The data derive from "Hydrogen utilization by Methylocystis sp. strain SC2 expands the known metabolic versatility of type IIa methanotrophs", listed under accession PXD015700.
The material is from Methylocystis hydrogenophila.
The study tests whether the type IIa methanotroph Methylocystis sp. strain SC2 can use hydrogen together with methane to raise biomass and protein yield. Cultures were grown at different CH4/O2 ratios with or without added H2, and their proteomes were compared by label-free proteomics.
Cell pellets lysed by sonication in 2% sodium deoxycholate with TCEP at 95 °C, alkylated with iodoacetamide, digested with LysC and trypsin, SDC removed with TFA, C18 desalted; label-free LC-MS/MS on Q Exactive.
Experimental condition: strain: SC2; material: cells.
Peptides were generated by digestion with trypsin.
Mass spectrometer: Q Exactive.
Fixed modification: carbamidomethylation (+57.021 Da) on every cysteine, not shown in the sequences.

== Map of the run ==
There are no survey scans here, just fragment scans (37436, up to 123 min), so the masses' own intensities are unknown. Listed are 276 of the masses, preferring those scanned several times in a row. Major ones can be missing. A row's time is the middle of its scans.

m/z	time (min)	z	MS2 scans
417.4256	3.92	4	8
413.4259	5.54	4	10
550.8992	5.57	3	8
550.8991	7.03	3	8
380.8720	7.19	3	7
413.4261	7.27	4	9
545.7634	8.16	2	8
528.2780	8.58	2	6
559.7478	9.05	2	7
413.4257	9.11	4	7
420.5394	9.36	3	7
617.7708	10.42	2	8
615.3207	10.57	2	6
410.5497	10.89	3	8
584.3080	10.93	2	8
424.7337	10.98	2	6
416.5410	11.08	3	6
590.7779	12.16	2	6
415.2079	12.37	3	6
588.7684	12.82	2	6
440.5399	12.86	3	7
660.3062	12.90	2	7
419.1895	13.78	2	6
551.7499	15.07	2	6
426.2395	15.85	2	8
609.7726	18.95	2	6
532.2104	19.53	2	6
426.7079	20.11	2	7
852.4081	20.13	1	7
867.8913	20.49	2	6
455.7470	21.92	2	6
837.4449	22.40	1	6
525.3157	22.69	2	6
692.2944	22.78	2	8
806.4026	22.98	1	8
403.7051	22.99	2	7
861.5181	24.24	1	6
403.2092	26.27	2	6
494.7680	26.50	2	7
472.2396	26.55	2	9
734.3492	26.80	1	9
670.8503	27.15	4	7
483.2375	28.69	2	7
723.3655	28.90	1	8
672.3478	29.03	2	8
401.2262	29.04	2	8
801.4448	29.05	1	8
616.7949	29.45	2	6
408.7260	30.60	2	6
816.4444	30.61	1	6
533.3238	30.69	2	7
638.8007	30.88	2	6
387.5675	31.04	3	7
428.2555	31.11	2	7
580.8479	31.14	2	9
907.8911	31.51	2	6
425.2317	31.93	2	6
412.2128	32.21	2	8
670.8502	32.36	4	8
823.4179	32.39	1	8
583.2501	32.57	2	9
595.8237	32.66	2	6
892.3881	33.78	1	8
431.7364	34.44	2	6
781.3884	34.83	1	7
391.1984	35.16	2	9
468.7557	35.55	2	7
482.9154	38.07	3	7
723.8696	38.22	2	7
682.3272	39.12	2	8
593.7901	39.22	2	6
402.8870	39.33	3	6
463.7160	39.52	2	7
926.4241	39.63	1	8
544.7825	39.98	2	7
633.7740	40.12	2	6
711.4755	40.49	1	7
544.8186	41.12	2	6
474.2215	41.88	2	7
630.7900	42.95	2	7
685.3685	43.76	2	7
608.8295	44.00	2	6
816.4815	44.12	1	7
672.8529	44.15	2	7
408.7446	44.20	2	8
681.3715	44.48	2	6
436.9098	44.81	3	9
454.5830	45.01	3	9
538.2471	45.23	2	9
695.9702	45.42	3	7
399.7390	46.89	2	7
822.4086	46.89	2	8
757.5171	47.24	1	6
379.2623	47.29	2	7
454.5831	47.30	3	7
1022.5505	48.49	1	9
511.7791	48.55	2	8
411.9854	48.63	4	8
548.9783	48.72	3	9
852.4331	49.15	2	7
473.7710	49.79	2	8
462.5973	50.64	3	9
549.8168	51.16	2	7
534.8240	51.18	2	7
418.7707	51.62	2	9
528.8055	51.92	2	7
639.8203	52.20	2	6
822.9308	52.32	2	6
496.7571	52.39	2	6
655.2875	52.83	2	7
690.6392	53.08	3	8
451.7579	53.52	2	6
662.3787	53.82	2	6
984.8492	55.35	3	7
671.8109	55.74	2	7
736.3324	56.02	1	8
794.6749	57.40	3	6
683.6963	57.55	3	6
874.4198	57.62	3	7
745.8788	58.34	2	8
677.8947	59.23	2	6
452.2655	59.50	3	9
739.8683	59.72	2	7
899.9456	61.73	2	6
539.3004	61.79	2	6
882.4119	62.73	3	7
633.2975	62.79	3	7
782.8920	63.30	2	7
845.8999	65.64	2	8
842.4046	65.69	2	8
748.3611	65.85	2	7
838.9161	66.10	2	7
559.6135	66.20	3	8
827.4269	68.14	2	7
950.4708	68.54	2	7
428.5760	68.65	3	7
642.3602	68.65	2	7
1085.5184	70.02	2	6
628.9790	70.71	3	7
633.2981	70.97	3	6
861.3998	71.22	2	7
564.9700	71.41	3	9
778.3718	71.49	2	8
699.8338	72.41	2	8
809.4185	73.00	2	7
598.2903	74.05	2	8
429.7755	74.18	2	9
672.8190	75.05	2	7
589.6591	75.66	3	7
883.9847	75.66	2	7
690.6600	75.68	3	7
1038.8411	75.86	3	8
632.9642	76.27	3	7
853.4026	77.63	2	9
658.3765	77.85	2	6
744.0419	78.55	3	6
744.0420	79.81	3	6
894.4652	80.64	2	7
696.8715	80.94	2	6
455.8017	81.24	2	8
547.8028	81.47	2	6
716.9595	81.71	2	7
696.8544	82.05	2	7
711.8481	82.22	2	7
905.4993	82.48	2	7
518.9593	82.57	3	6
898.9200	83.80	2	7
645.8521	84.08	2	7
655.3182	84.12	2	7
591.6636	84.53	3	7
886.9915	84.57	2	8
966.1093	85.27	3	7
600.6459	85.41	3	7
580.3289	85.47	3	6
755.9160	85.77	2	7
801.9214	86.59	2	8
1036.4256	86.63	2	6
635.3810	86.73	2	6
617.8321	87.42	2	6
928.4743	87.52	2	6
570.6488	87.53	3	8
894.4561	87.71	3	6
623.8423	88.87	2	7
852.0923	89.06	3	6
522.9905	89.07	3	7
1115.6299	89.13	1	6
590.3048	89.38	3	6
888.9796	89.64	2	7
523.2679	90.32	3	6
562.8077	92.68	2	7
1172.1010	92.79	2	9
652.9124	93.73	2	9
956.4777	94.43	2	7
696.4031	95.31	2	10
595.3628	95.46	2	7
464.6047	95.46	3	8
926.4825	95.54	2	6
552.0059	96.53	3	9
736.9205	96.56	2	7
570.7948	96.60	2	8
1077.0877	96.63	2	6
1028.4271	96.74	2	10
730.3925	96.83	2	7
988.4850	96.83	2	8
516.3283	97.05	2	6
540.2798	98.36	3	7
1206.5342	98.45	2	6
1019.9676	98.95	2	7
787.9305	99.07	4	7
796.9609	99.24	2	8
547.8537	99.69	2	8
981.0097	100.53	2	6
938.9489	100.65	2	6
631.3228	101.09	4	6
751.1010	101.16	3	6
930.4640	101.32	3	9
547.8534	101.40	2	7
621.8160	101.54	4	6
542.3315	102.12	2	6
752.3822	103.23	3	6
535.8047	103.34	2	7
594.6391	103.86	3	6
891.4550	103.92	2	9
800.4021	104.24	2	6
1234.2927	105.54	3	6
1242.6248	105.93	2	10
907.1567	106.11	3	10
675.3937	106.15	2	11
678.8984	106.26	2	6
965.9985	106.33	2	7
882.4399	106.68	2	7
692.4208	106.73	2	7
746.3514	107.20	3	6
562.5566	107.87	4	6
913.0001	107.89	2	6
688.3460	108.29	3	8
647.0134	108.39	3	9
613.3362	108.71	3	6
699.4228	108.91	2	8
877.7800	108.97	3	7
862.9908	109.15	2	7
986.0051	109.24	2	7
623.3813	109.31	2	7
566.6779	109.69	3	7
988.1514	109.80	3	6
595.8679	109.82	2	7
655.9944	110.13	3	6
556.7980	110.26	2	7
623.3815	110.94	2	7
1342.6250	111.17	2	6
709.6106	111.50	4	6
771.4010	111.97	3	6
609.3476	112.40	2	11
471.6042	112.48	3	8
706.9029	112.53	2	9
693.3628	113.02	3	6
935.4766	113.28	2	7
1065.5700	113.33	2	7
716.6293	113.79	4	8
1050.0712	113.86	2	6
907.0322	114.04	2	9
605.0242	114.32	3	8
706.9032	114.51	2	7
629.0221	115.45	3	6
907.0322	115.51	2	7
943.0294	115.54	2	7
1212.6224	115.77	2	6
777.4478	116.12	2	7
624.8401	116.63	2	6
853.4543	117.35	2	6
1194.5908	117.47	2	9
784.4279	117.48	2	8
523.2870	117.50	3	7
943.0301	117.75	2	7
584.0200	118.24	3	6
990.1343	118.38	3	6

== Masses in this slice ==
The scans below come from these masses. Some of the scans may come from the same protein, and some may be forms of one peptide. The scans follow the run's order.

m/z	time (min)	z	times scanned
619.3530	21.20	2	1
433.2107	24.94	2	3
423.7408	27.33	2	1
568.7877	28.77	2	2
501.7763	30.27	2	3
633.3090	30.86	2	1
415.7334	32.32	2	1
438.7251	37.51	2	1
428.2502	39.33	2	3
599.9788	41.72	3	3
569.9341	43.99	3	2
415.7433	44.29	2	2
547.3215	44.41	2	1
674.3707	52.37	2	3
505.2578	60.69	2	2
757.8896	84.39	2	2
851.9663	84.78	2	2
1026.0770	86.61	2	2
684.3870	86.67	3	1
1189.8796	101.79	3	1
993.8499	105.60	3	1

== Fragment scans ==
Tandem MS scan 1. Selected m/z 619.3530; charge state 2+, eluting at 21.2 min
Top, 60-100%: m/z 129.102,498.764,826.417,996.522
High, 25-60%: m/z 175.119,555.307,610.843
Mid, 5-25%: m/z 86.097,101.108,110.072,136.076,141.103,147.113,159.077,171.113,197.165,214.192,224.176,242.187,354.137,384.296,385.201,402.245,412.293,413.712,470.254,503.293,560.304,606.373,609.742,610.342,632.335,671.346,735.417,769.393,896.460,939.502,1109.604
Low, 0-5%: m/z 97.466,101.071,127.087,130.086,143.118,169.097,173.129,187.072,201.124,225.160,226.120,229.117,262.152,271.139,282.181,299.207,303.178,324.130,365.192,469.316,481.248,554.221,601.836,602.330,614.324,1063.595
Labelled peaks: no assignments
Matches: no peptide assigned

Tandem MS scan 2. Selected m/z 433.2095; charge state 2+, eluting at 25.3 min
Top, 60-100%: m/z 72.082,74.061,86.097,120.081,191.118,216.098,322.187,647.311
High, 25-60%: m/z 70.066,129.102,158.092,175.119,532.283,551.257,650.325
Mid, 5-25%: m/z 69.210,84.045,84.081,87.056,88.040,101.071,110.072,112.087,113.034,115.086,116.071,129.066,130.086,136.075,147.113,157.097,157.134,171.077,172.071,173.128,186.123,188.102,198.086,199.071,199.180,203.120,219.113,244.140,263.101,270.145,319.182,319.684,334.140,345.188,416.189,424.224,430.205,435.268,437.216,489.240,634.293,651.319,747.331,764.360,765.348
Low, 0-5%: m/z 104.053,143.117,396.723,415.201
Labelled peaks: 120.08 is imm F, 72.08 is imm V, 74.06 is a1+, 322.19 is y2+, 216.10 is b2+, 175.12 is y1+, 650.33 is y5+, 551.26 is y4+, 158.09 is y1-NH3+, 437.22 is y3+, 263.10 is int(DF), 88.04 is imm D, 112.09 is imm R-NH3, 199.07 is b2-NH3+, 198.09 is b2-H2O+, 188.10 is a2+, 87.06 is imm N
Matches:
  TNVNDFR (99%)
Protein: Glycerate kinase (F7D13_11815, A0ABX6EKR3, Methylocystis rosea)

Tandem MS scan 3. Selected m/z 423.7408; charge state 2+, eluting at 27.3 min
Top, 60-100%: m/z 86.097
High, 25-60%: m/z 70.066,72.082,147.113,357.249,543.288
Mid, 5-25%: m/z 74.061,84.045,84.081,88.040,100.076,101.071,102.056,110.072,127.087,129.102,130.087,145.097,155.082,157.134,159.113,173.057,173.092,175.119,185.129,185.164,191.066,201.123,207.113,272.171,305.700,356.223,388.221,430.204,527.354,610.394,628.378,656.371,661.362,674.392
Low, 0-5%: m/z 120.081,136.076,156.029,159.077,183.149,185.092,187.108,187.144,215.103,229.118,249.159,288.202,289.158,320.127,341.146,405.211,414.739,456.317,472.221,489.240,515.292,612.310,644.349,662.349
Labelled peaks: 86.10 is imm L/I, 72.08 is imm V, 357.25 is y3+, 147.11 is y1+, 70.07 is imm P, 129.10 is y1-H2O+, 145.10 is a2+, 173.09 is b2+, 130.09 is y1-NH3+, 674.39 is y6+, 84.08 is imm K-NH3, 388.22 is y7++, 74.06 is imm T, 527.35 is y5+, 610.39 is y6-CH4SO+, 356.22 is y7-CH4SO++, 155.08 is b2-H2O+, 456.32 is y4+, 414.74 is p-H2O++, 320.13 is b3+, 472.22 is b5-H2O+
Matches:
  ATM[Oxidation]AVPIK (99%)
Protein: FHA domain-containing protein (EHO51_14955, A0A3G8M7Q0, Methylocystis rosea)

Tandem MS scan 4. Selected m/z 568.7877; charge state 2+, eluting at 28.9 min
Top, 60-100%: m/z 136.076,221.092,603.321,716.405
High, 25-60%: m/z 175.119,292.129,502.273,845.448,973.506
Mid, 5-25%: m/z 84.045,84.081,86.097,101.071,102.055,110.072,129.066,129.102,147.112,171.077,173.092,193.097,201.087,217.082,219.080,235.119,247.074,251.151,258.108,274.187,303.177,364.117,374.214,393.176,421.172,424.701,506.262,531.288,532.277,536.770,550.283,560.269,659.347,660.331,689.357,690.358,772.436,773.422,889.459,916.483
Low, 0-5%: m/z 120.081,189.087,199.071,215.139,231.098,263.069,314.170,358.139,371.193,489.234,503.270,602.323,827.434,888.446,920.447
Labelled peaks: 136.08 is imm Y, 603.32 is y5+, 221.09 is b2+, 716.41 is y6+, 973.51 is y9+, 845.45 is y7+, 175.12 is y1+, 292.13 is b3+, 502.27 is y4+, 916.48 is y8+, 86.10 is imm L/I, 374.21 is y3+, 201.09 is int(AE), 421.17 is b4+, 193.10 is a2+, 258.11 is int(GAE), 101.07 is imm Q, 129.07 is int(GA), 303.18 is y2+, 173.09 is int(AE-CO), 393.18 is a4+, 84.05 is imm E-H2O, 102.06 is imm E, 314.17 is int(AEL), 371.19 is int(GAEL), 215.14 is int(LT), 827.43 is y7-H2O+
Matches:
  YGAELTQAQR (99%)
Protein: FHA domain-containing protein (EHO51_14955, A0A3G8M7Q0, Methylocystis rosea)

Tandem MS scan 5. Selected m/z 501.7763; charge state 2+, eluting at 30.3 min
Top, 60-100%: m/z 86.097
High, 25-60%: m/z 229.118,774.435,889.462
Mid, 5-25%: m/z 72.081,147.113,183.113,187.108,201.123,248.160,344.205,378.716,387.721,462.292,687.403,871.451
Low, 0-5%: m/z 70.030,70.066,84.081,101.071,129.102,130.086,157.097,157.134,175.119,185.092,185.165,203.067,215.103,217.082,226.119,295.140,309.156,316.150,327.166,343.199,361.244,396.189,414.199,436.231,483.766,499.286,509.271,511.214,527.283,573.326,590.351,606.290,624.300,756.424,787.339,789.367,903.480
Labelled peaks: 86.10 is imm L/I, 229.12 is b2+, 774.44 is y7+, 889.46 is y8+, 687.40 is y6+, 201.12 is a2+, 344.21 is y6++, 378.72 is y7-H2O++, 462.29 is y4+, 147.11 is y1+, 248.16 is y2+, 871.45 is y8-H2O+, 387.72 is y7++, 70.07 is imm P, 316.15 is b3+, 129.10 is y1-H2O+, 590.35 is y5+, 756.42 is y7-H2O+, 361.24 is y3+, 226.12 is int(PQ), 130.09 is y1-NH3+, 84.08 is imm K-NH3, 157.10 is int(SP-CO), 624.30 is b6-H2O+, 327.17 is int(PQT), 203.07 is int(DS), 185.09 is int(SP), 414.20 is int(SPQT), 573.33 is y5-NH3+, 101.07 is imm Q, 309.16 is int(PQT-H2O), 436.23 is y8-H2O++, 343.20 is int(QTL)
Matches:
  IDSPQTLTK (99%)
Protein: a variant or close relative of FHA domain-containing protein (EHO51_14955, A0A3G8M7Q0, Methylocystis rosea)

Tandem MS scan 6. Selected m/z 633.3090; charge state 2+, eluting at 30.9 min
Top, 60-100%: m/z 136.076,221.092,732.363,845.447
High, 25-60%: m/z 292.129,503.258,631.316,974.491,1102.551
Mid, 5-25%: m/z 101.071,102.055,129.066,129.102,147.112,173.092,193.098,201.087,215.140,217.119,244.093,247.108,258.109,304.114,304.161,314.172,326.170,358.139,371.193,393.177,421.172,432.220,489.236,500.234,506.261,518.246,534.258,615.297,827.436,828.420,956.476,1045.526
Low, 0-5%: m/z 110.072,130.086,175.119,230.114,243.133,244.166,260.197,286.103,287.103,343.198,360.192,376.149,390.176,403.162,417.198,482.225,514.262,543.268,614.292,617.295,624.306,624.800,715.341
Relative to scan 4, the neutral mass is about 129.04 Da heavier. Shared peaks include scan 4's b2+, b3+ and b4+. Moved by the same mass: that scan's y1+ to 304.16 (y2+ here), y2+ to 432.22 (y3+ here), y3+ to 503.26 (y4+ here), y4+ to 631.32 (y5+ here), y5+ to 732.36 (y6+ here).
Labelled peaks: 732.36 is y6+, 136.08 is imm Y, 221.09 is b2+, 845.45 is y7+, 631.32 is y5+, 292.13 is b3+, 503.26 is y4+, 974.49 is y8+, 1102.55 is y10+, 421.17 is b4+, 258.11 is int(GAE), 201.09 is int(AE), 1045.53 is y9+, 432.22 is y3+, 304.16 is y2+, 193.10 is a2+, 393.18 is a4+, 129.07 is int(GA), 506.26 is a5+, 371.19 is int(GAEL), 101.07 is imm Q, 215.14 is int(LT), 534.26 is b5+, 314.17 is int(AEL), 102.06 is imm E, 173.09 is int(AE-CO), 827.44 is y7-H2O+, 828.42 is y7-NH3+, 956.48 is y8-H2O+, 617.30 is b6-H2O+, 514.26 is y9-H2O++, 715.34 is y6-NH3+, 624.80 is p-NH3++, 614.29 is y5-NH3+, 624.31 is p-H2O++, 243.13 is int(EL), 343.20 is int(LTQ), 403.16 is b4-H2O+, 230.11 is int(TQ), 543.27 is y10-NH3++
Matches:
  YGAELTQAQRE (99%)
Protein: FHA domain-containing protein (EHO51_14955, A0A3G8M7Q0, Methylocystis rosea)

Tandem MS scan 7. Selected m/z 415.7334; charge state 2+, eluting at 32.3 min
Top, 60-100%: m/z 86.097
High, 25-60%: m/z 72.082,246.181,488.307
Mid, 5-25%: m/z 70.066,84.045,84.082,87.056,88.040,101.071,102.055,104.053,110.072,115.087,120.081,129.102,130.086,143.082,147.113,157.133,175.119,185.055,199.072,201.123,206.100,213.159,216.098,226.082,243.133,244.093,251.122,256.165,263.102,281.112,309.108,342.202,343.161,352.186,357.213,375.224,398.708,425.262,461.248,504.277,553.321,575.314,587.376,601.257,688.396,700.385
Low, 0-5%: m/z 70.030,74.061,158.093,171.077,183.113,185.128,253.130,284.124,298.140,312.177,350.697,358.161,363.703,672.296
Labelled peaks: 86.10 is imm L/I, 488.31 is y4+, 246.18 is y2+, 72.08 is imm V, 587.38 is y5+, 216.10 is a2+, 147.11 is y1+, 87.06 is a1+, 102.06 is imm E, 244.09 is b2+, 357.21 is y3-H2O+, 129.10 is y1-H2O+, 375.22 is y3+, 226.08 is b2-H2O+, 342.20 is int(EVL), 84.05 is imm E-H2O, 243.13 is int(LE), 84.08 is imm K-NH3, 213.16 is int(VL), 130.09 is y1-NH3+, 343.16 is b3+
Matches:
  NEVLEVK (98%)
Protein: FHA domain-containing protein (EHO51_14955, A0A3G8M7Q0, Methylocystis rosea)

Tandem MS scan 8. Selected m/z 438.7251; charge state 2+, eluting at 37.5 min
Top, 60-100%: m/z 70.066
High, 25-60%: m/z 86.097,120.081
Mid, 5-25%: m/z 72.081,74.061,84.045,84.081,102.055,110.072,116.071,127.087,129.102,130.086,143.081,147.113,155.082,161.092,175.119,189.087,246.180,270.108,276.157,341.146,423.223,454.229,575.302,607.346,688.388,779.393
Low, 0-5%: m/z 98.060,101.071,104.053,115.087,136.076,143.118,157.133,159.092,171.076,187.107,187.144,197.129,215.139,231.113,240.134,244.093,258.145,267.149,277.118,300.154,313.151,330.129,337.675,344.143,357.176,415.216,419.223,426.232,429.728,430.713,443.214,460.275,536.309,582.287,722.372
Labelled peaks: 70.07 is imm P, 86.10 is imm L/I, 120.08 is imm F, 147.11 is y1+, 779.39 is y7+, 129.10 is y1-H2O+, 84.08 is imm K-NH3, 341.15 is b4+, 130.09 is y1-NH3+, 423.22 is y3+, 270.11 is b3+, 102.06 is imm E, 155.08 is b2+, 607.35 is y5+, 84.05 is imm E-H2O, 127.09 is a2+, 454.23 is b5+, 276.16 is y2+, 722.37 is y6+, 258.15 is y2-H2O+, 426.23 is a5+, 357.18 is int(GDAI), 536.31 is y4+, 313.15 is a4+, 277.12 is int(FE), 244.09 is int(GDA), 300.15 is int(DAI)
Matches:
  PGDAIFEK (99%)
Protein: Glycerate kinase (F7D13_11815, A0ABX6EKR3, Methylocystis rosea)

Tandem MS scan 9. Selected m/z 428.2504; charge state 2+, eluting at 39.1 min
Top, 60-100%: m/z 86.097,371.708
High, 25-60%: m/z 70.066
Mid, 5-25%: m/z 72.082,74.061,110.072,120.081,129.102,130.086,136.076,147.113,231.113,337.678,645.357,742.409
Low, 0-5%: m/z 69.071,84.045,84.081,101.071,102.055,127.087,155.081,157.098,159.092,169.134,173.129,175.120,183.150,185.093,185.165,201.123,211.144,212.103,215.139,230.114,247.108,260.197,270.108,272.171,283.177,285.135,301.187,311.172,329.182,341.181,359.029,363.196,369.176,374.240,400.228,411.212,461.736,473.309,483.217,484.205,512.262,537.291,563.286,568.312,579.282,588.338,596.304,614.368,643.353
Labelled peaks: 371.71 is y7++, 86.10 is imm L/I, 70.07 is imm P, 645.36 is y6+, 742.41 is y7+, 72.08 is imm V, 147.11 is y1+, 129.10 is y1-H2O+, 130.09 is y1-NH3+, 84.08 is imm K-NH3, 183.15 is a2+, 473.31 is y4+, 260.20 is y2+, 211.14 is b2+, 596.30 is b6+, 588.34 is y5+, 155.08 is int(PG), 483.22 is int(PGDVN), 270.11 is int(PGD), 369.18 is int(PGDV), 568.31 is a6+, 374.24 is y3+, 127.09 is int(PG-CO), 363.20 is y7-NH3++, 579.28 is b6-NH3+
Matches:
  IPGDVNLK (99%)
Protein: FHA domain-containing protein (EHO51_14955, A0A3G8M7Q0, Methylocystis rosea)

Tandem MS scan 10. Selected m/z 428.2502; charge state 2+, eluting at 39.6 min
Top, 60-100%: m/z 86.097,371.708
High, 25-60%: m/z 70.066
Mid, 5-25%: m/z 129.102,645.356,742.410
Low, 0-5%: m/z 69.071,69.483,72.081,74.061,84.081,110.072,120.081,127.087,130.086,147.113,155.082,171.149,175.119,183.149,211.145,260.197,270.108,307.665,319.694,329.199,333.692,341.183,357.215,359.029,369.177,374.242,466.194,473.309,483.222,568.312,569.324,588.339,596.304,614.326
Same precursor as scan 9. Recurring here: scan 9's y1+, y2+, y3+, y4+, y5+, y6+, y7+ and y7++.
Labelled peaks: 371.71 is y7++, 86.10 is imm L/I, 70.07 is imm P, 645.36 is y6+, 742.41 is y7+, 129.10 is y1-H2O+, 147.11 is y1+, 183.15 is a2+, 72.08 is imm V, 473.31 is y4+, 588.34 is y5+, 483.22 is int(PGDVN), 596.30 is b6+, 84.08 is imm K-NH3, 155.08 is int(PG), 374.24 is y3+, 568.31 is a6+, 130.09 is y1-NH3+, 260.20 is y2+, 369.18 is int(PGDV), 270.11 is int(PGD), 211.15 is b2+, 127.09 is int(PG-CO), 357.22 is y3-NH3+
Matches:
  IPGDVNLK (99%)
Protein: FHA domain-containing protein (EHO51_14955, A0A3G8M7Q0, Methylocystis rosea)

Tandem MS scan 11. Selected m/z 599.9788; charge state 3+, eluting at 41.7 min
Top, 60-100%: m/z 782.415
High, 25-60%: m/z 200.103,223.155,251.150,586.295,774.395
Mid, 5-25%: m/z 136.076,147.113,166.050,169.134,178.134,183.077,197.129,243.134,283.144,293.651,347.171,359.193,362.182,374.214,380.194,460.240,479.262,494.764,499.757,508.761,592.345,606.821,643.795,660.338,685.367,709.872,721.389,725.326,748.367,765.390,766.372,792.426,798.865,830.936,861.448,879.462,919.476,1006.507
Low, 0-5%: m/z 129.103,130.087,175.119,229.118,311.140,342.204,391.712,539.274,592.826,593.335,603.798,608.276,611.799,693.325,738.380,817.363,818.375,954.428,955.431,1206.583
Labelled peaks: 782.42 is y8+, 586.30 is y6+, 223.16 is a2+, 774.40 is y15++, 251.15 is b2+, 200.10 is int(AAG), 374.21 is y4+, 879.46 is b8+, 861.45 is b8-H2O+, 830.94 is y16++, 169.13 is int(PV-CO), 508.76 is b9++, 479.26 is b4+, 792.43 is b7+, 460.24 is y9++, 499.76 is b9-H2O++, 721.39 is b6+, 765.39 is y8-NH3+, 197.13 is int(PV), 660.34 is y13++, 293.65 is y6++, 606.82 is b11++, 919.48 is y9+, 362.18 is b3-H2O+, 685.37 is y7+, 709.87 is y14++, 592.35 is b5+, 1006.51 is y10+, 380.19 is b3+, 243.13 is int(IE), 175.12 is y1+, 539.27 is y11++, 391.71 is y8++, 229.12 is int(EV), 603.80 is y12++, 1206.58 is y12+, 342.20 is int(IEV)
Matches:
  HIEVIEASHPVPDAAGR (99%)
Protein: Glycerate kinase (F7D13_11815, A0ABX6EKR3, Methylocystis rosea)

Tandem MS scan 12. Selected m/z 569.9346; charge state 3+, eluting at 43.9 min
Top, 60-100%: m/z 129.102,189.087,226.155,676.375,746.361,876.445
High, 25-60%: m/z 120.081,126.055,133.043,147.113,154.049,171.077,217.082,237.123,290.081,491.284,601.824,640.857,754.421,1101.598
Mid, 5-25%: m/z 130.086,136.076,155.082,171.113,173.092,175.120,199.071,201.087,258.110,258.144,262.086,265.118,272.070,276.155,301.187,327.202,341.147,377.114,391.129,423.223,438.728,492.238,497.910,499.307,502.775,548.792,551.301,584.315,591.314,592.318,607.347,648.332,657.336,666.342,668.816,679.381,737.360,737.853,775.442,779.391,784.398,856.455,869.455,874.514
Against scan 8, this peptide measures about 831.35 Da heavier. The peaks in common include scan 8's y1+, y2+, y3+, y5+ and y7+.
Labelled peaks: 189.09 is a2+, 876.45 is y8+, 129.10 is y1-H2O+, 746.36 is y13++, 226.16 is int(PK), 217.08 is b2+, 120.08 is imm F, 133.04 is imm C(cam), 147.11 is y1+, 601.82 is y11++, 290.08 is int(EC), 1101.60 is y10+, 423.22 is y3+, 551.30 is y10++, 391.13 is int(CET), 130.09 is y1-NH3+, 438.73 is y8++, 276.16 is y2+, 262.09 is int(EC-CO), 657.34 is y12-H2O++, 258.14 is y2-H2O+, 155.08 is int(PG), 737.85 is y13-NH3++, 607.35 is y5+, 327.20 is int(TPK), 666.34 is y12++, 199.07 is b2-H2O+, 502.78 is y9++, 779.39 is y7+, 341.15 is int(PGDA), 497.91 is y13+++, 737.36 is y13-H2O++, 377.11 is b3+, 272.07 is int(EC-H2O)
Matches:
  SECETPKPGDAIFEK (99%)
Protein: Glycerate kinase (F7D13_11815, A0ABX6EKR3, Methylocystis rosea)

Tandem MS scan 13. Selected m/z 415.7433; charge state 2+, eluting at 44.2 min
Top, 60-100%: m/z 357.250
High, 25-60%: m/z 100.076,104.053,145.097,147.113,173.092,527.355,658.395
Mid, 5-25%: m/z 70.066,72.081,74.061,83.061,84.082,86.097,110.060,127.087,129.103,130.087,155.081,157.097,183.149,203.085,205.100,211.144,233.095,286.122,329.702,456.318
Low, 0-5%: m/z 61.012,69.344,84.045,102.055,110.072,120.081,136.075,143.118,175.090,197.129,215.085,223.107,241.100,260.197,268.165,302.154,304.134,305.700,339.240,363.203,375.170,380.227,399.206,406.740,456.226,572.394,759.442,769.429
Against scan 3, the neutral mass is about 16.00 Da lighter. Recurring here: scan 3's b2+, y1+, y3+, y4+ and y5+. Shifted by that mass, divided by the ion's charge: that scan's b3+ to 304.13, y6+ to 658.40, y7++ to 380.23.
Labelled peaks: 357.25 is y3+, 145.10 is a2+, 104.05 is imm M, 658.40 is y6+, 527.36 is y5+, 173.09 is b2+, 147.11 is y1+, 86.10 is imm L/I, 205.10 is int(TM-CO), 456.32 is y4+, 74.06 is imm T, 183.15 is int(PI-CO), 211.14 is int(PI), 203.09 is int(MA), 129.10 is y1-H2O+, 70.07 is imm P, 286.12 is b3-H2O+, 72.08 is imm V, 155.08 is b2-H2O+, 130.09 is y1-NH3+, 329.70 is y6++, 233.10 is int(TM), 84.08 is imm K-NH3, 175.09 is int(MA-CO), 304.13 is b3+, 260.20 is y2+, 339.24 is y3-H2O+, 215.09 is int(TM-H2O), 759.44 is y7+, 302.15 is int(MAV), 406.74 is p-H2O++, 197.13 is int(VP), 375.17 is b4+, 399.21 is int(MAVP), 268.17 is int(AVP), 456.23 is b5-H2O+, 380.23 is y7++
Matches:
  ATMAVPIK (99%)
Protein: FHA domain-containing protein (EHO51_14955, A0A3G8M7Q0, Methylocystis rosea)

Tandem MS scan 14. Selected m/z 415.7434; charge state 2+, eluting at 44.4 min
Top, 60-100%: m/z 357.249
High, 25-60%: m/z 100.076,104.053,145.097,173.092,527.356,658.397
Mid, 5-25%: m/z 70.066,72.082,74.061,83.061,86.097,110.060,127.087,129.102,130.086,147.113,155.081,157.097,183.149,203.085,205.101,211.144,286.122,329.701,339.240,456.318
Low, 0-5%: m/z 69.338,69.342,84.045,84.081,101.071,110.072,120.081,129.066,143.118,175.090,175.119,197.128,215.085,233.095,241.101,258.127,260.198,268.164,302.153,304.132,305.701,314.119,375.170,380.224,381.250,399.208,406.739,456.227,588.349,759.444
Same precursor as scan 13 and at about the same time. Recurring here: that scan's y2+, y3+, y4+, y5+, y6+, y6++, y7+ and y7++.
Labelled peaks: 357.25 is y3+, 145.10 is a2+, 104.05 is imm M, 527.36 is y5+, 173.09 is b2+, 658.40 is y6+, 147.11 is y1+, 86.10 is imm L/I, 456.32 is y4+, 205.10 is int(TM-CO), 74.06 is imm T, 183.15 is int(PI-CO), 211.14 is int(PI), 70.07 is imm P, 203.09 is int(MA), 286.12 is b3-H2O+, 72.08 is imm V, 129.10 is y1-H2O+, 130.09 is y1-NH3+, 155.08 is b2-H2O+, 329.70 is y6++, 339.24 is y3-H2O+, 233.10 is int(TM), 215.09 is int(TM-H2O), 304.13 is b3+, 175.09 is int(MA-CO), 84.08 is imm K-NH3, 302.15 is int(MAV), 375.17 is b4+, 406.74 is p-H2O++, 260.20 is y2+, 759.44 is y7+, 268.16 is int(AVP), 456.23 is b5-H2O+, 380.22 is y7++, 197.13 is int(VP), 399.21 is int(MAVP), 381.25 is int(AVPI)
Matches:
  ATMAVPIK (99%)
Protein: FHA domain-containing protein (EHO51_14955, A0A3G8M7Q0, Methylocystis rosea)

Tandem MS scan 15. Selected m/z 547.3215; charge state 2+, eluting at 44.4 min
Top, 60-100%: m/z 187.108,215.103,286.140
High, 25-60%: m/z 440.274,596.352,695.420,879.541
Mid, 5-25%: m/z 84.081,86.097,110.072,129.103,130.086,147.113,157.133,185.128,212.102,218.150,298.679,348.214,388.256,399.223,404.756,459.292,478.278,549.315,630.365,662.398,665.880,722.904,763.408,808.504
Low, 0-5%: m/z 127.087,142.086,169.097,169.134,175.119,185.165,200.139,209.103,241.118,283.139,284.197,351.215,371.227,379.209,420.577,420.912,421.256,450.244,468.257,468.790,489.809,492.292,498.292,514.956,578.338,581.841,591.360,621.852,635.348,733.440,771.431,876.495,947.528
Labelled peaks: 187.11 is a2+, 215.10 is b2+, 286.14 is b3+, 596.35 is y6+, 879.54 is y9+, 695.42 is y7+, 440.27 is y9++, 808.50 is y8+, 459.29 is y5+, 399.22 is b4+, 147.11 is y1+, 218.15 is y2+, 348.21 is y7++, 86.10 is imm L/I, 404.76 is y8++, 129.10 is y1-H2O+, 388.26 is y4+, 298.68 is y6++, 130.09 is y1-NH3+, 110.07 is imm H, 157.13 is int(AL-CO), 763.41 is b8+, 185.13 is int(AL), 84.08 is imm K-NH3, 379.21 is int(HAGI), 876.50 is b9+, 489.81 is y10++, 498.29 is b5+, 421.26 is int(ALVH), 947.53 is b10+, 200.14 is y2-H2O+, 635.35 is b6+, 284.20 is int(VAL), 371.23 is y4-NH3+, 209.10 is int(HA)
Matches:
  DVALVHAGIAK (99%)
Protein: Glycerate kinase (F7D13_11815, A0ABX6EKR3, Methylocystis rosea)

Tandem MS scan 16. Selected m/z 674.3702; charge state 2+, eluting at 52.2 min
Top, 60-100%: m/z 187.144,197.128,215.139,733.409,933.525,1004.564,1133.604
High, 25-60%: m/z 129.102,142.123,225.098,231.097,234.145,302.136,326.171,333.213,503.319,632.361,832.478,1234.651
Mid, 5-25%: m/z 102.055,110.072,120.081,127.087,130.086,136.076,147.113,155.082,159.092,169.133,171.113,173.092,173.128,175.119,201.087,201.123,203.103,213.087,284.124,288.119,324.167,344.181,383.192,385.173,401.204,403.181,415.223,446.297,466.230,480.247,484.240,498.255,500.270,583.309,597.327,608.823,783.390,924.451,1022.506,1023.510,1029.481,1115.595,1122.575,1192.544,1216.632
Labelled peaks: 733.41 is y7+, 187.14 is a2+, 933.53 is y9+, 1133.60 is y11+, 215.14 is b2+, 1004.56 is y10+, 197.13 is b2-H2O+, 832.48 is y8+, 326.17 is b3-H2O+, 503.32 is y5+, 234.15 is y2+, 231.10 is int(TE), 333.21 is y3+, 302.14 is int(TEA), 1234.65 is y12+, 632.36 is y6+, 129.10 is y1-H2O+, 147.11 is y1+, 284.12 is int(TEA-H2O), 203.10 is int(TE-CO), 1115.60 is y11-H2O+, 344.18 is b3+, 155.08 is int(AT-H2O), 102.06 is imm E, 213.09 is int(TE-H2O), 498.26 is b5-H2O+, 130.09 is y1-NH3+, 201.09 is int(EA), 415.22 is b4+, 173.09 is int(AT), 401.20 is int(EATV), 597.33 is b6-H2O+, 201.12 is int(TV), 173.13 is int(TV-CO), 403.18 is int(TEAT), 608.82 is y12-H2O++, 1216.63 is y12-H2O+, 446.30 is y4+, 288.12 is int(TEG), 171.11 is int(GI)
Matches:
  ITEATVTEGIVSK (99%)
Protein: FHA domain-containing protein (EHO51_14955, A0A3G8M7Q0, Methylocystis rosea)

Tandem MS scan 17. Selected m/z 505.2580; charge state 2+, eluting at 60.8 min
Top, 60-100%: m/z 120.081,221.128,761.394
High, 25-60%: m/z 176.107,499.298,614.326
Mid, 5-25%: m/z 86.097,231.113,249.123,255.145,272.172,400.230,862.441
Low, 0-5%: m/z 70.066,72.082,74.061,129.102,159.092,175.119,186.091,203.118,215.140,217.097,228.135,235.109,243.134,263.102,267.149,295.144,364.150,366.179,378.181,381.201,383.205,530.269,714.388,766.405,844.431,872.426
Labelled peaks: 120.08 is imm F, 761.39 is y6+, 221.13 is a2+, 614.33 is y5+, 499.30 is y4+, 249.12 is b2+, 862.44 is y7+, 272.17 is y2+, 231.11 is b2-H2O+, 400.23 is y3+, 255.15 is y2-NH3+, 72.08 is imm V, 175.12 is y1+, 263.10 is int(FD), 364.15 is int(TFD), 235.11 is int(FD-CO), 70.07 is imm P, 74.06 is imm T, 381.20 is y6++, 383.21 is y3-NH3+, 228.14 is int(VQ), 844.43 is y7-H2O+, 378.18 is b3-H2O+
Matches:
  FTFDVQPR (99%)
Protein: FHA domain-containing protein (EHO51_14955, A0A3G8M7Q0, Methylocystis rosea)

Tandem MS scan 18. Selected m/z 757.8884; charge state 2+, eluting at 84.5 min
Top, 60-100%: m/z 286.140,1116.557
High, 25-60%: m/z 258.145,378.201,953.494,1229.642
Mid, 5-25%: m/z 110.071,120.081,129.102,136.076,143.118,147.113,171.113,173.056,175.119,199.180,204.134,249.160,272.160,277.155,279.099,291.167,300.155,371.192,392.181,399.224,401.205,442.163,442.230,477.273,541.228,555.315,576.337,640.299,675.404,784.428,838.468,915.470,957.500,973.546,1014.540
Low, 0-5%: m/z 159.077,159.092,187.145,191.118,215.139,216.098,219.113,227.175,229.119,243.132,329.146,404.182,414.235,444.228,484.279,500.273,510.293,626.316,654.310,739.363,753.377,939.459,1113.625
Labelled peaks: 286.14 is b3+, 1116.56 is y10+, 953.49 is y9+, 1229.64 is y11+, 378.20 is y4+, 258.15 is a3+, 576.34 is y6+, 136.08 is imm Y, 838.47 is y8+, 675.40 is y7+, 399.22 is b4+, 249.16 is int(LY-CO), 129.10 is y1-H2O+, 291.17 is y3+, 199.18 is int(IL-CO), 392.18 is int(LYD), 204.13 is y2+, 541.23 is int(YDYV), 143.12 is int(GI-CO), 173.06 is b2+, 277.16 is int(LY), 171.11 is int(GI), 147.11 is y1+, 442.16 is int(YDY), 279.10 is int(YD), 227.18 is int(IL)
Matches:
  DGILYDYVVVSSGK (99%)
Protein: FHA domain-containing protein (EHO51_14955, A0A3G8M7Q0, Methylocystis rosea)

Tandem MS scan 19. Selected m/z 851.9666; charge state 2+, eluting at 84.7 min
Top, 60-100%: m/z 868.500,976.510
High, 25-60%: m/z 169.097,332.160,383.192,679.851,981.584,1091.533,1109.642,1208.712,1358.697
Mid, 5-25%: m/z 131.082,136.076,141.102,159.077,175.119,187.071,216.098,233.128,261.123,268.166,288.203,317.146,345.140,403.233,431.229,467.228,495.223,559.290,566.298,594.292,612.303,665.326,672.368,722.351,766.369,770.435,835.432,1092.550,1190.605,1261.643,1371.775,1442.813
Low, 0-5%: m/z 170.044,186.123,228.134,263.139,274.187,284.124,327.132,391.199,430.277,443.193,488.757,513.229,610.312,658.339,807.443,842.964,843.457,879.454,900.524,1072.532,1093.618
Labelled peaks: 868.50 is y8+, 1109.64 is y10+, 332.16 is b3+, 1208.71 is y11+, 981.58 is y9+, 169.10 is int(PA), 467.23 is a4+, 261.12 is b2+, 495.22 is b4+, 1442.81 is y13+, 431.23 is int(PAYV), 1371.78 is y12+, 136.08 is imm Y, 233.13 is a2+, 566.30 is a5+, 594.29 is b5+, 672.37 is int(PAYVQL), 175.12 is y1+, 722.35 is b6+, 141.10 is int(PA-CO), 835.43 is b7+, 559.29 is int(PAYVQ), 770.44 is y14++, 807.44 is a7+, 391.20 is int(YVQ), 430.28 is y4+, 228.13 is int(VQ), 843.46 is p-NH3++, 842.96 is p-H2O++, 274.19 is y2+, 263.14 is int(YV)
Matches:
  YPAYVQLPNNLGVVR (99%)
Protein: FHA domain-containing protein (EHO51_14955, A0A3G8M7Q0, Methylocystis rosea)
Further peaks fit a co-eluting peptide: SAGEPAVDPLTFDDLR (2+), giving 159.08 is b2+, 216.10 is b3+, 288.20 is y2+, 345.14 is b4+, 403.23 is y3+, 513.23 is b6+, 612.30 is b7+, 665.33 is y5+, 766.37 is y6+, 879.45 is y7+, 976.51 is y8+, 1091.53 is y9+, 1190.61 is y10+, 1261.64 is y11+, 1358.70 is y12+

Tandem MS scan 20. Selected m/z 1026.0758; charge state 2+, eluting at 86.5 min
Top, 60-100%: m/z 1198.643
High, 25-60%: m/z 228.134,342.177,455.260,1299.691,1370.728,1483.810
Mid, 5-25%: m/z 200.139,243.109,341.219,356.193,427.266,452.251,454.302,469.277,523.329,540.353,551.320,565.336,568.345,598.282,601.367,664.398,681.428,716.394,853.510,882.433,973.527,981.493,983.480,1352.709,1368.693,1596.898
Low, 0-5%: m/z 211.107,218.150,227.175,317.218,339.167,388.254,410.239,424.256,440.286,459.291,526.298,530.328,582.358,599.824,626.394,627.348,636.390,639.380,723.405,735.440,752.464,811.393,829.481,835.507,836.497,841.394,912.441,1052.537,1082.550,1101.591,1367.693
Labelled peaks: 1198.64 is y13+, 1370.73 is y15+, 1299.69 is y14+, 342.18 is b3+, 228.13 is b2+, 1483.81 is y16+, 455.26 is b4+, 568.35 is b5+, 341.22 is int(NIL), 1596.90 is y17+, 427.27 is a4+, 601.37 is y7+, 356.19 is int(QNI), 243.11 is int(QN), 681.43 is b6+, 469.28 is int(QNIL), 973.53 is y11+, 200.14 is a2+, 551.32 is b5-NH3+, 1352.71 is y15-H2O+, 664.40 is b6-NH3+, 540.35 is a5+, 454.30 is int(NILI), 853.51 is b8+, 598.28 is int(PQGSLD), 716.39 is y8+, 459.29 is y5+, 530.33 is y6+, 752.46 is b7+, 317.22 is y3+, 735.44 is b7-NH3+, 218.15 is y2+, 227.18 is int(IL), 211.11 is b2-NH3+, 835.51 is b8-H2O+, 388.25 is y4+, 599.82 is y13++, 829.48 is y9+, 1101.59 is y12+
Matches:
  VQNILIATPQGSLDAAAAVAK (99%)
Protein: Glycerate kinase (F7D13_11815, A0ABX6EKR3, Methylocystis rosea)

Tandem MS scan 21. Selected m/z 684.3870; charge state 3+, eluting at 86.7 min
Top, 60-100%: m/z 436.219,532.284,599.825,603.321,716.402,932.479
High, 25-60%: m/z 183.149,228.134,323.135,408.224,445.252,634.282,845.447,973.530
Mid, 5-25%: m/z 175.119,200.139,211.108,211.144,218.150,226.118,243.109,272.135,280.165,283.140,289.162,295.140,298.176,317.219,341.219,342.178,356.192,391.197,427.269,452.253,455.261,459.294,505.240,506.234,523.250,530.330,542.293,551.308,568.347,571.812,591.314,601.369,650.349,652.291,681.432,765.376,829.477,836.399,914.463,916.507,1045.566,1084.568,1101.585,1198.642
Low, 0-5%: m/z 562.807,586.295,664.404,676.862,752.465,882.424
The same neutral mass as scan 20, at another charge and at about the same time. The peaks in common include that scan's y6+, y7+, y8+, y9+, y11+, y12+, y13+ and y13++.
Labelled peaks: 716.40 is y8+, 599.83 is y13++, 973.53 is y11+, 228.13 is b2+, 1198.64 is y13+, 342.18 is b3+, 341.22 is int(NIL), 455.26 is b4+, 591.31 is y13-NH3++, 601.37 is y7+, 568.35 is b5+, 218.15 is y2+, 829.48 is y9+, 916.51 is y10+, 200.14 is a2+, 681.43 is b6+, 650.35 is y14++, 1084.57 is y12-NH3+, 1101.59 is y12+, 459.29 is y5+, 356.19 is int(QNI), 283.14 is int(PQG), 530.33 is y6+, 317.22 is y3+, 211.11 is b2-NH3+, 542.29 is y12-H2O++, 427.27 is a4+, 664.40 is b6-NH3+, 752.47 is b7+, 676.86 is y15-H2O++
Matches:
  VQNILIATPQGSLDAAAAVAK (99%)
Protein: Glycerate kinase (F7D13_11815, A0ABX6EKR3, Methylocystis rosea)

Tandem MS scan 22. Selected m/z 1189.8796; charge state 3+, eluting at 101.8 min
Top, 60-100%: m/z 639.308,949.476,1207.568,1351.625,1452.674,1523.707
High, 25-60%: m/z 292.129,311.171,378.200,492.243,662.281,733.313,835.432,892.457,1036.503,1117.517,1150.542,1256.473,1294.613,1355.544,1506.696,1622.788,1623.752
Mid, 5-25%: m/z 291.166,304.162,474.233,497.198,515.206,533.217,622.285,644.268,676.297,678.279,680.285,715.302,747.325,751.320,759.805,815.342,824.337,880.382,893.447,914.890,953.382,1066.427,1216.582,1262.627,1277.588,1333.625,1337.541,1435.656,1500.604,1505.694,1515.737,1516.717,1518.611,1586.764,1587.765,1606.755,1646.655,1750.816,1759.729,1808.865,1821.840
Labelled peaks: 639.31 is y6+, 1351.63 is y15+, 1523.71 is y17+, 949.48 is y10+, 1207.57 is y13+, 1452.67 is y16+, 492.24 is y5+, 1355.54 is b14+, 1036.50 is y11+, 1622.79 is y18+, 292.13 is int(YQ), 892.46 is y9+, 835.43 is y8+, 1294.61 is y14+, 378.20 is y4+, 311.17 is int(GGPV), 1256.47 is b13+, 1150.54 is y12+, 733.31 is b8-H2O+, 1506.70 is y17-NH3+, 662.28 is b7-H2O+, 291.17 is y3+, 1518.61 is b15+, 1337.54 is b14-H2O+, 1759.73 is b17+, 1505.69 is y17-H2O+, 1646.66 is b16+, 1333.63 is y15-H2O+, 751.32 is b8+, 1435.66 is y16-NH3+, 1500.60 is b15-H2O+, 680.29 is b7+, 1277.59 is y14-NH3+, 474.23 is y5-H2O+, 1808.87 is y20+, 533.22 is b6+, 515.21 is b6-H2O+, 1066.43 is b11-H2O+, 953.38 is b10+, 622.29 is y6-NH3+
Matches:
  STEGGTFASDMGDVYQLSVVATGSGNSGGPVFNSSGK (99%)
Protein: FHA domain-containing protein (EHO51_14955, A0A3G8M7Q0, Methylocystis rosea)

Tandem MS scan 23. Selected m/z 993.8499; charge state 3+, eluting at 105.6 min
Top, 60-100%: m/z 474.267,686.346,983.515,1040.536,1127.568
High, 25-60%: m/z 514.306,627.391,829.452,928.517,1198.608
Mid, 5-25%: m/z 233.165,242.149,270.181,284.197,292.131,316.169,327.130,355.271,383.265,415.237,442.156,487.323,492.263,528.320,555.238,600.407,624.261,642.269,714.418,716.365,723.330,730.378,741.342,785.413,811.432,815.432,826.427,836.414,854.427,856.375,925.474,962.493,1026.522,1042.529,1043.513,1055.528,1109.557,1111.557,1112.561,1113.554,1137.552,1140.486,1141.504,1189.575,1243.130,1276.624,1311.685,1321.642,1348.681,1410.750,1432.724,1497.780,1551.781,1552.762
Labelled peaks: 474.27 is y4+, 686.35 is y6+, 983.52 is y9+, 1127.57 is y11+, 1040.54 is y10+, 1198.61 is y12+, 928.52 is b9+, 514.31 is b5+, 627.39 is b6+, 829.45 is b8+, 442.16 is int(PNDD), 1311.69 is y13+, 270.18 is b3+, 383.27 is b4+, 555.24 is int(PNDDL), 415.24 is int(VALM), 785.41 is y7+, 1551.78 is b15-H2O+, 327.13 is int(PND), 642.27 is int(PNDDLS), 355.27 is a4+, 284.20 is int(VAL), 1552.76 is b15-NH3+, 1109.56 is y11-H2O+, 1410.75 is y14+, 492.26 is y9++, 1497.78 is y15+, 811.43 is b8-H2O+, 1026.52 is y20++, 714.42 is b7+, 316.17 is int(ALM)
Matches:
  VVALMISDVPNDDLSVIASGPTVPDPTTR (99%)
Protein: Glycerate kinase (F7D13_11815, A0ABX6EKR3, Methylocystis rosea)

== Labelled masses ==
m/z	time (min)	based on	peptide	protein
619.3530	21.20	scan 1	unassigned	-
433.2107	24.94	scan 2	TNVNDFR	Glycerate kinase (A0ABX6EKR3)
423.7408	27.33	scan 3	ATM[Oxidation]AVPIK	FHA domain-containing protein (A0A3G8M7Q0)
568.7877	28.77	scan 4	YGAELTQAQR	FHA domain-containing protein (A0A3G8M7Q0)
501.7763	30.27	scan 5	IDSPQTLTK	a variant or close relative of FHA domain-containing protein (A0A3G8M7Q0)
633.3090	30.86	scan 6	YGAELTQAQRE	FHA domain-containing protein (A0A3G8M7Q0)
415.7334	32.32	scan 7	NEVLEVK	FHA domain-containing protein (A0A3G8M7Q0)
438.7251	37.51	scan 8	PGDAIFEK	Glycerate kinase (A0ABX6EKR3)
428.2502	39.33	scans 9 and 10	IPGDVNLK	FHA domain-containing protein (A0A3G8M7Q0)
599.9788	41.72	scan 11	HIEVIEASHPVPDAAGR	Glycerate kinase (A0ABX6EKR3)
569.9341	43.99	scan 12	SECETPKPGDAIFEK	Glycerate kinase (A0ABX6EKR3)
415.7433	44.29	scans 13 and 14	ATMAVPIK	FHA domain-containing protein (A0A3G8M7Q0)
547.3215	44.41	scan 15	DVALVHAGIAK	Glycerate kinase (A0ABX6EKR3)
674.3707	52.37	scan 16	ITEATVTEGIVSK	FHA domain-containing protein (A0A3G8M7Q0)
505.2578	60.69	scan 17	FTFDVQPR	FHA domain-containing protein (A0A3G8M7Q0)
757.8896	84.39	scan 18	DGILYDYVVVSSGK	FHA domain-containing protein (A0A3G8M7Q0)
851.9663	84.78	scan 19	YPAYVQLPNNLGVVR	FHA domain-containing protein (A0A3G8M7Q0)
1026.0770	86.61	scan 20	VQNILIATPQGSLDAAAAVAK	Glycerate kinase (A0ABX6EKR3)
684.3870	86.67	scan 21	VQNILIATPQGSLDAAAAVAK	Glycerate kinase (A0ABX6EKR3)
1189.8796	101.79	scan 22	STEGGTFASDMGDVYQLSVVATGSGNSGGPVFNSSGK	FHA domain-containing protein (A0A3G8M7Q0)
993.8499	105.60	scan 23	VVALMISDVPNDDLSVIASGPTVPDPTTR	Glycerate kinase (A0ABX6EKR3)

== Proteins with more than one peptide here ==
- Scans 2, 8, 11, 12, 15, 20, 21 and 23: 7 peptides of Glycerate kinase (F7D13_11815, A0ABX6EKR3, Methylocystis rosea). These scans cover residues 80-96, 180-208, 233-268, 286-296 and 410-416 of its 424 residues.
- Scans 3, 4, 5, 6, 7, 9, 10, 13, 14, 16, 17, 18, 19 and 22: 11 peptides of FHA domain-containing protein (EHO51_14955, A0A3G8M7Q0, Methylocystis rosea) or of its close relatives.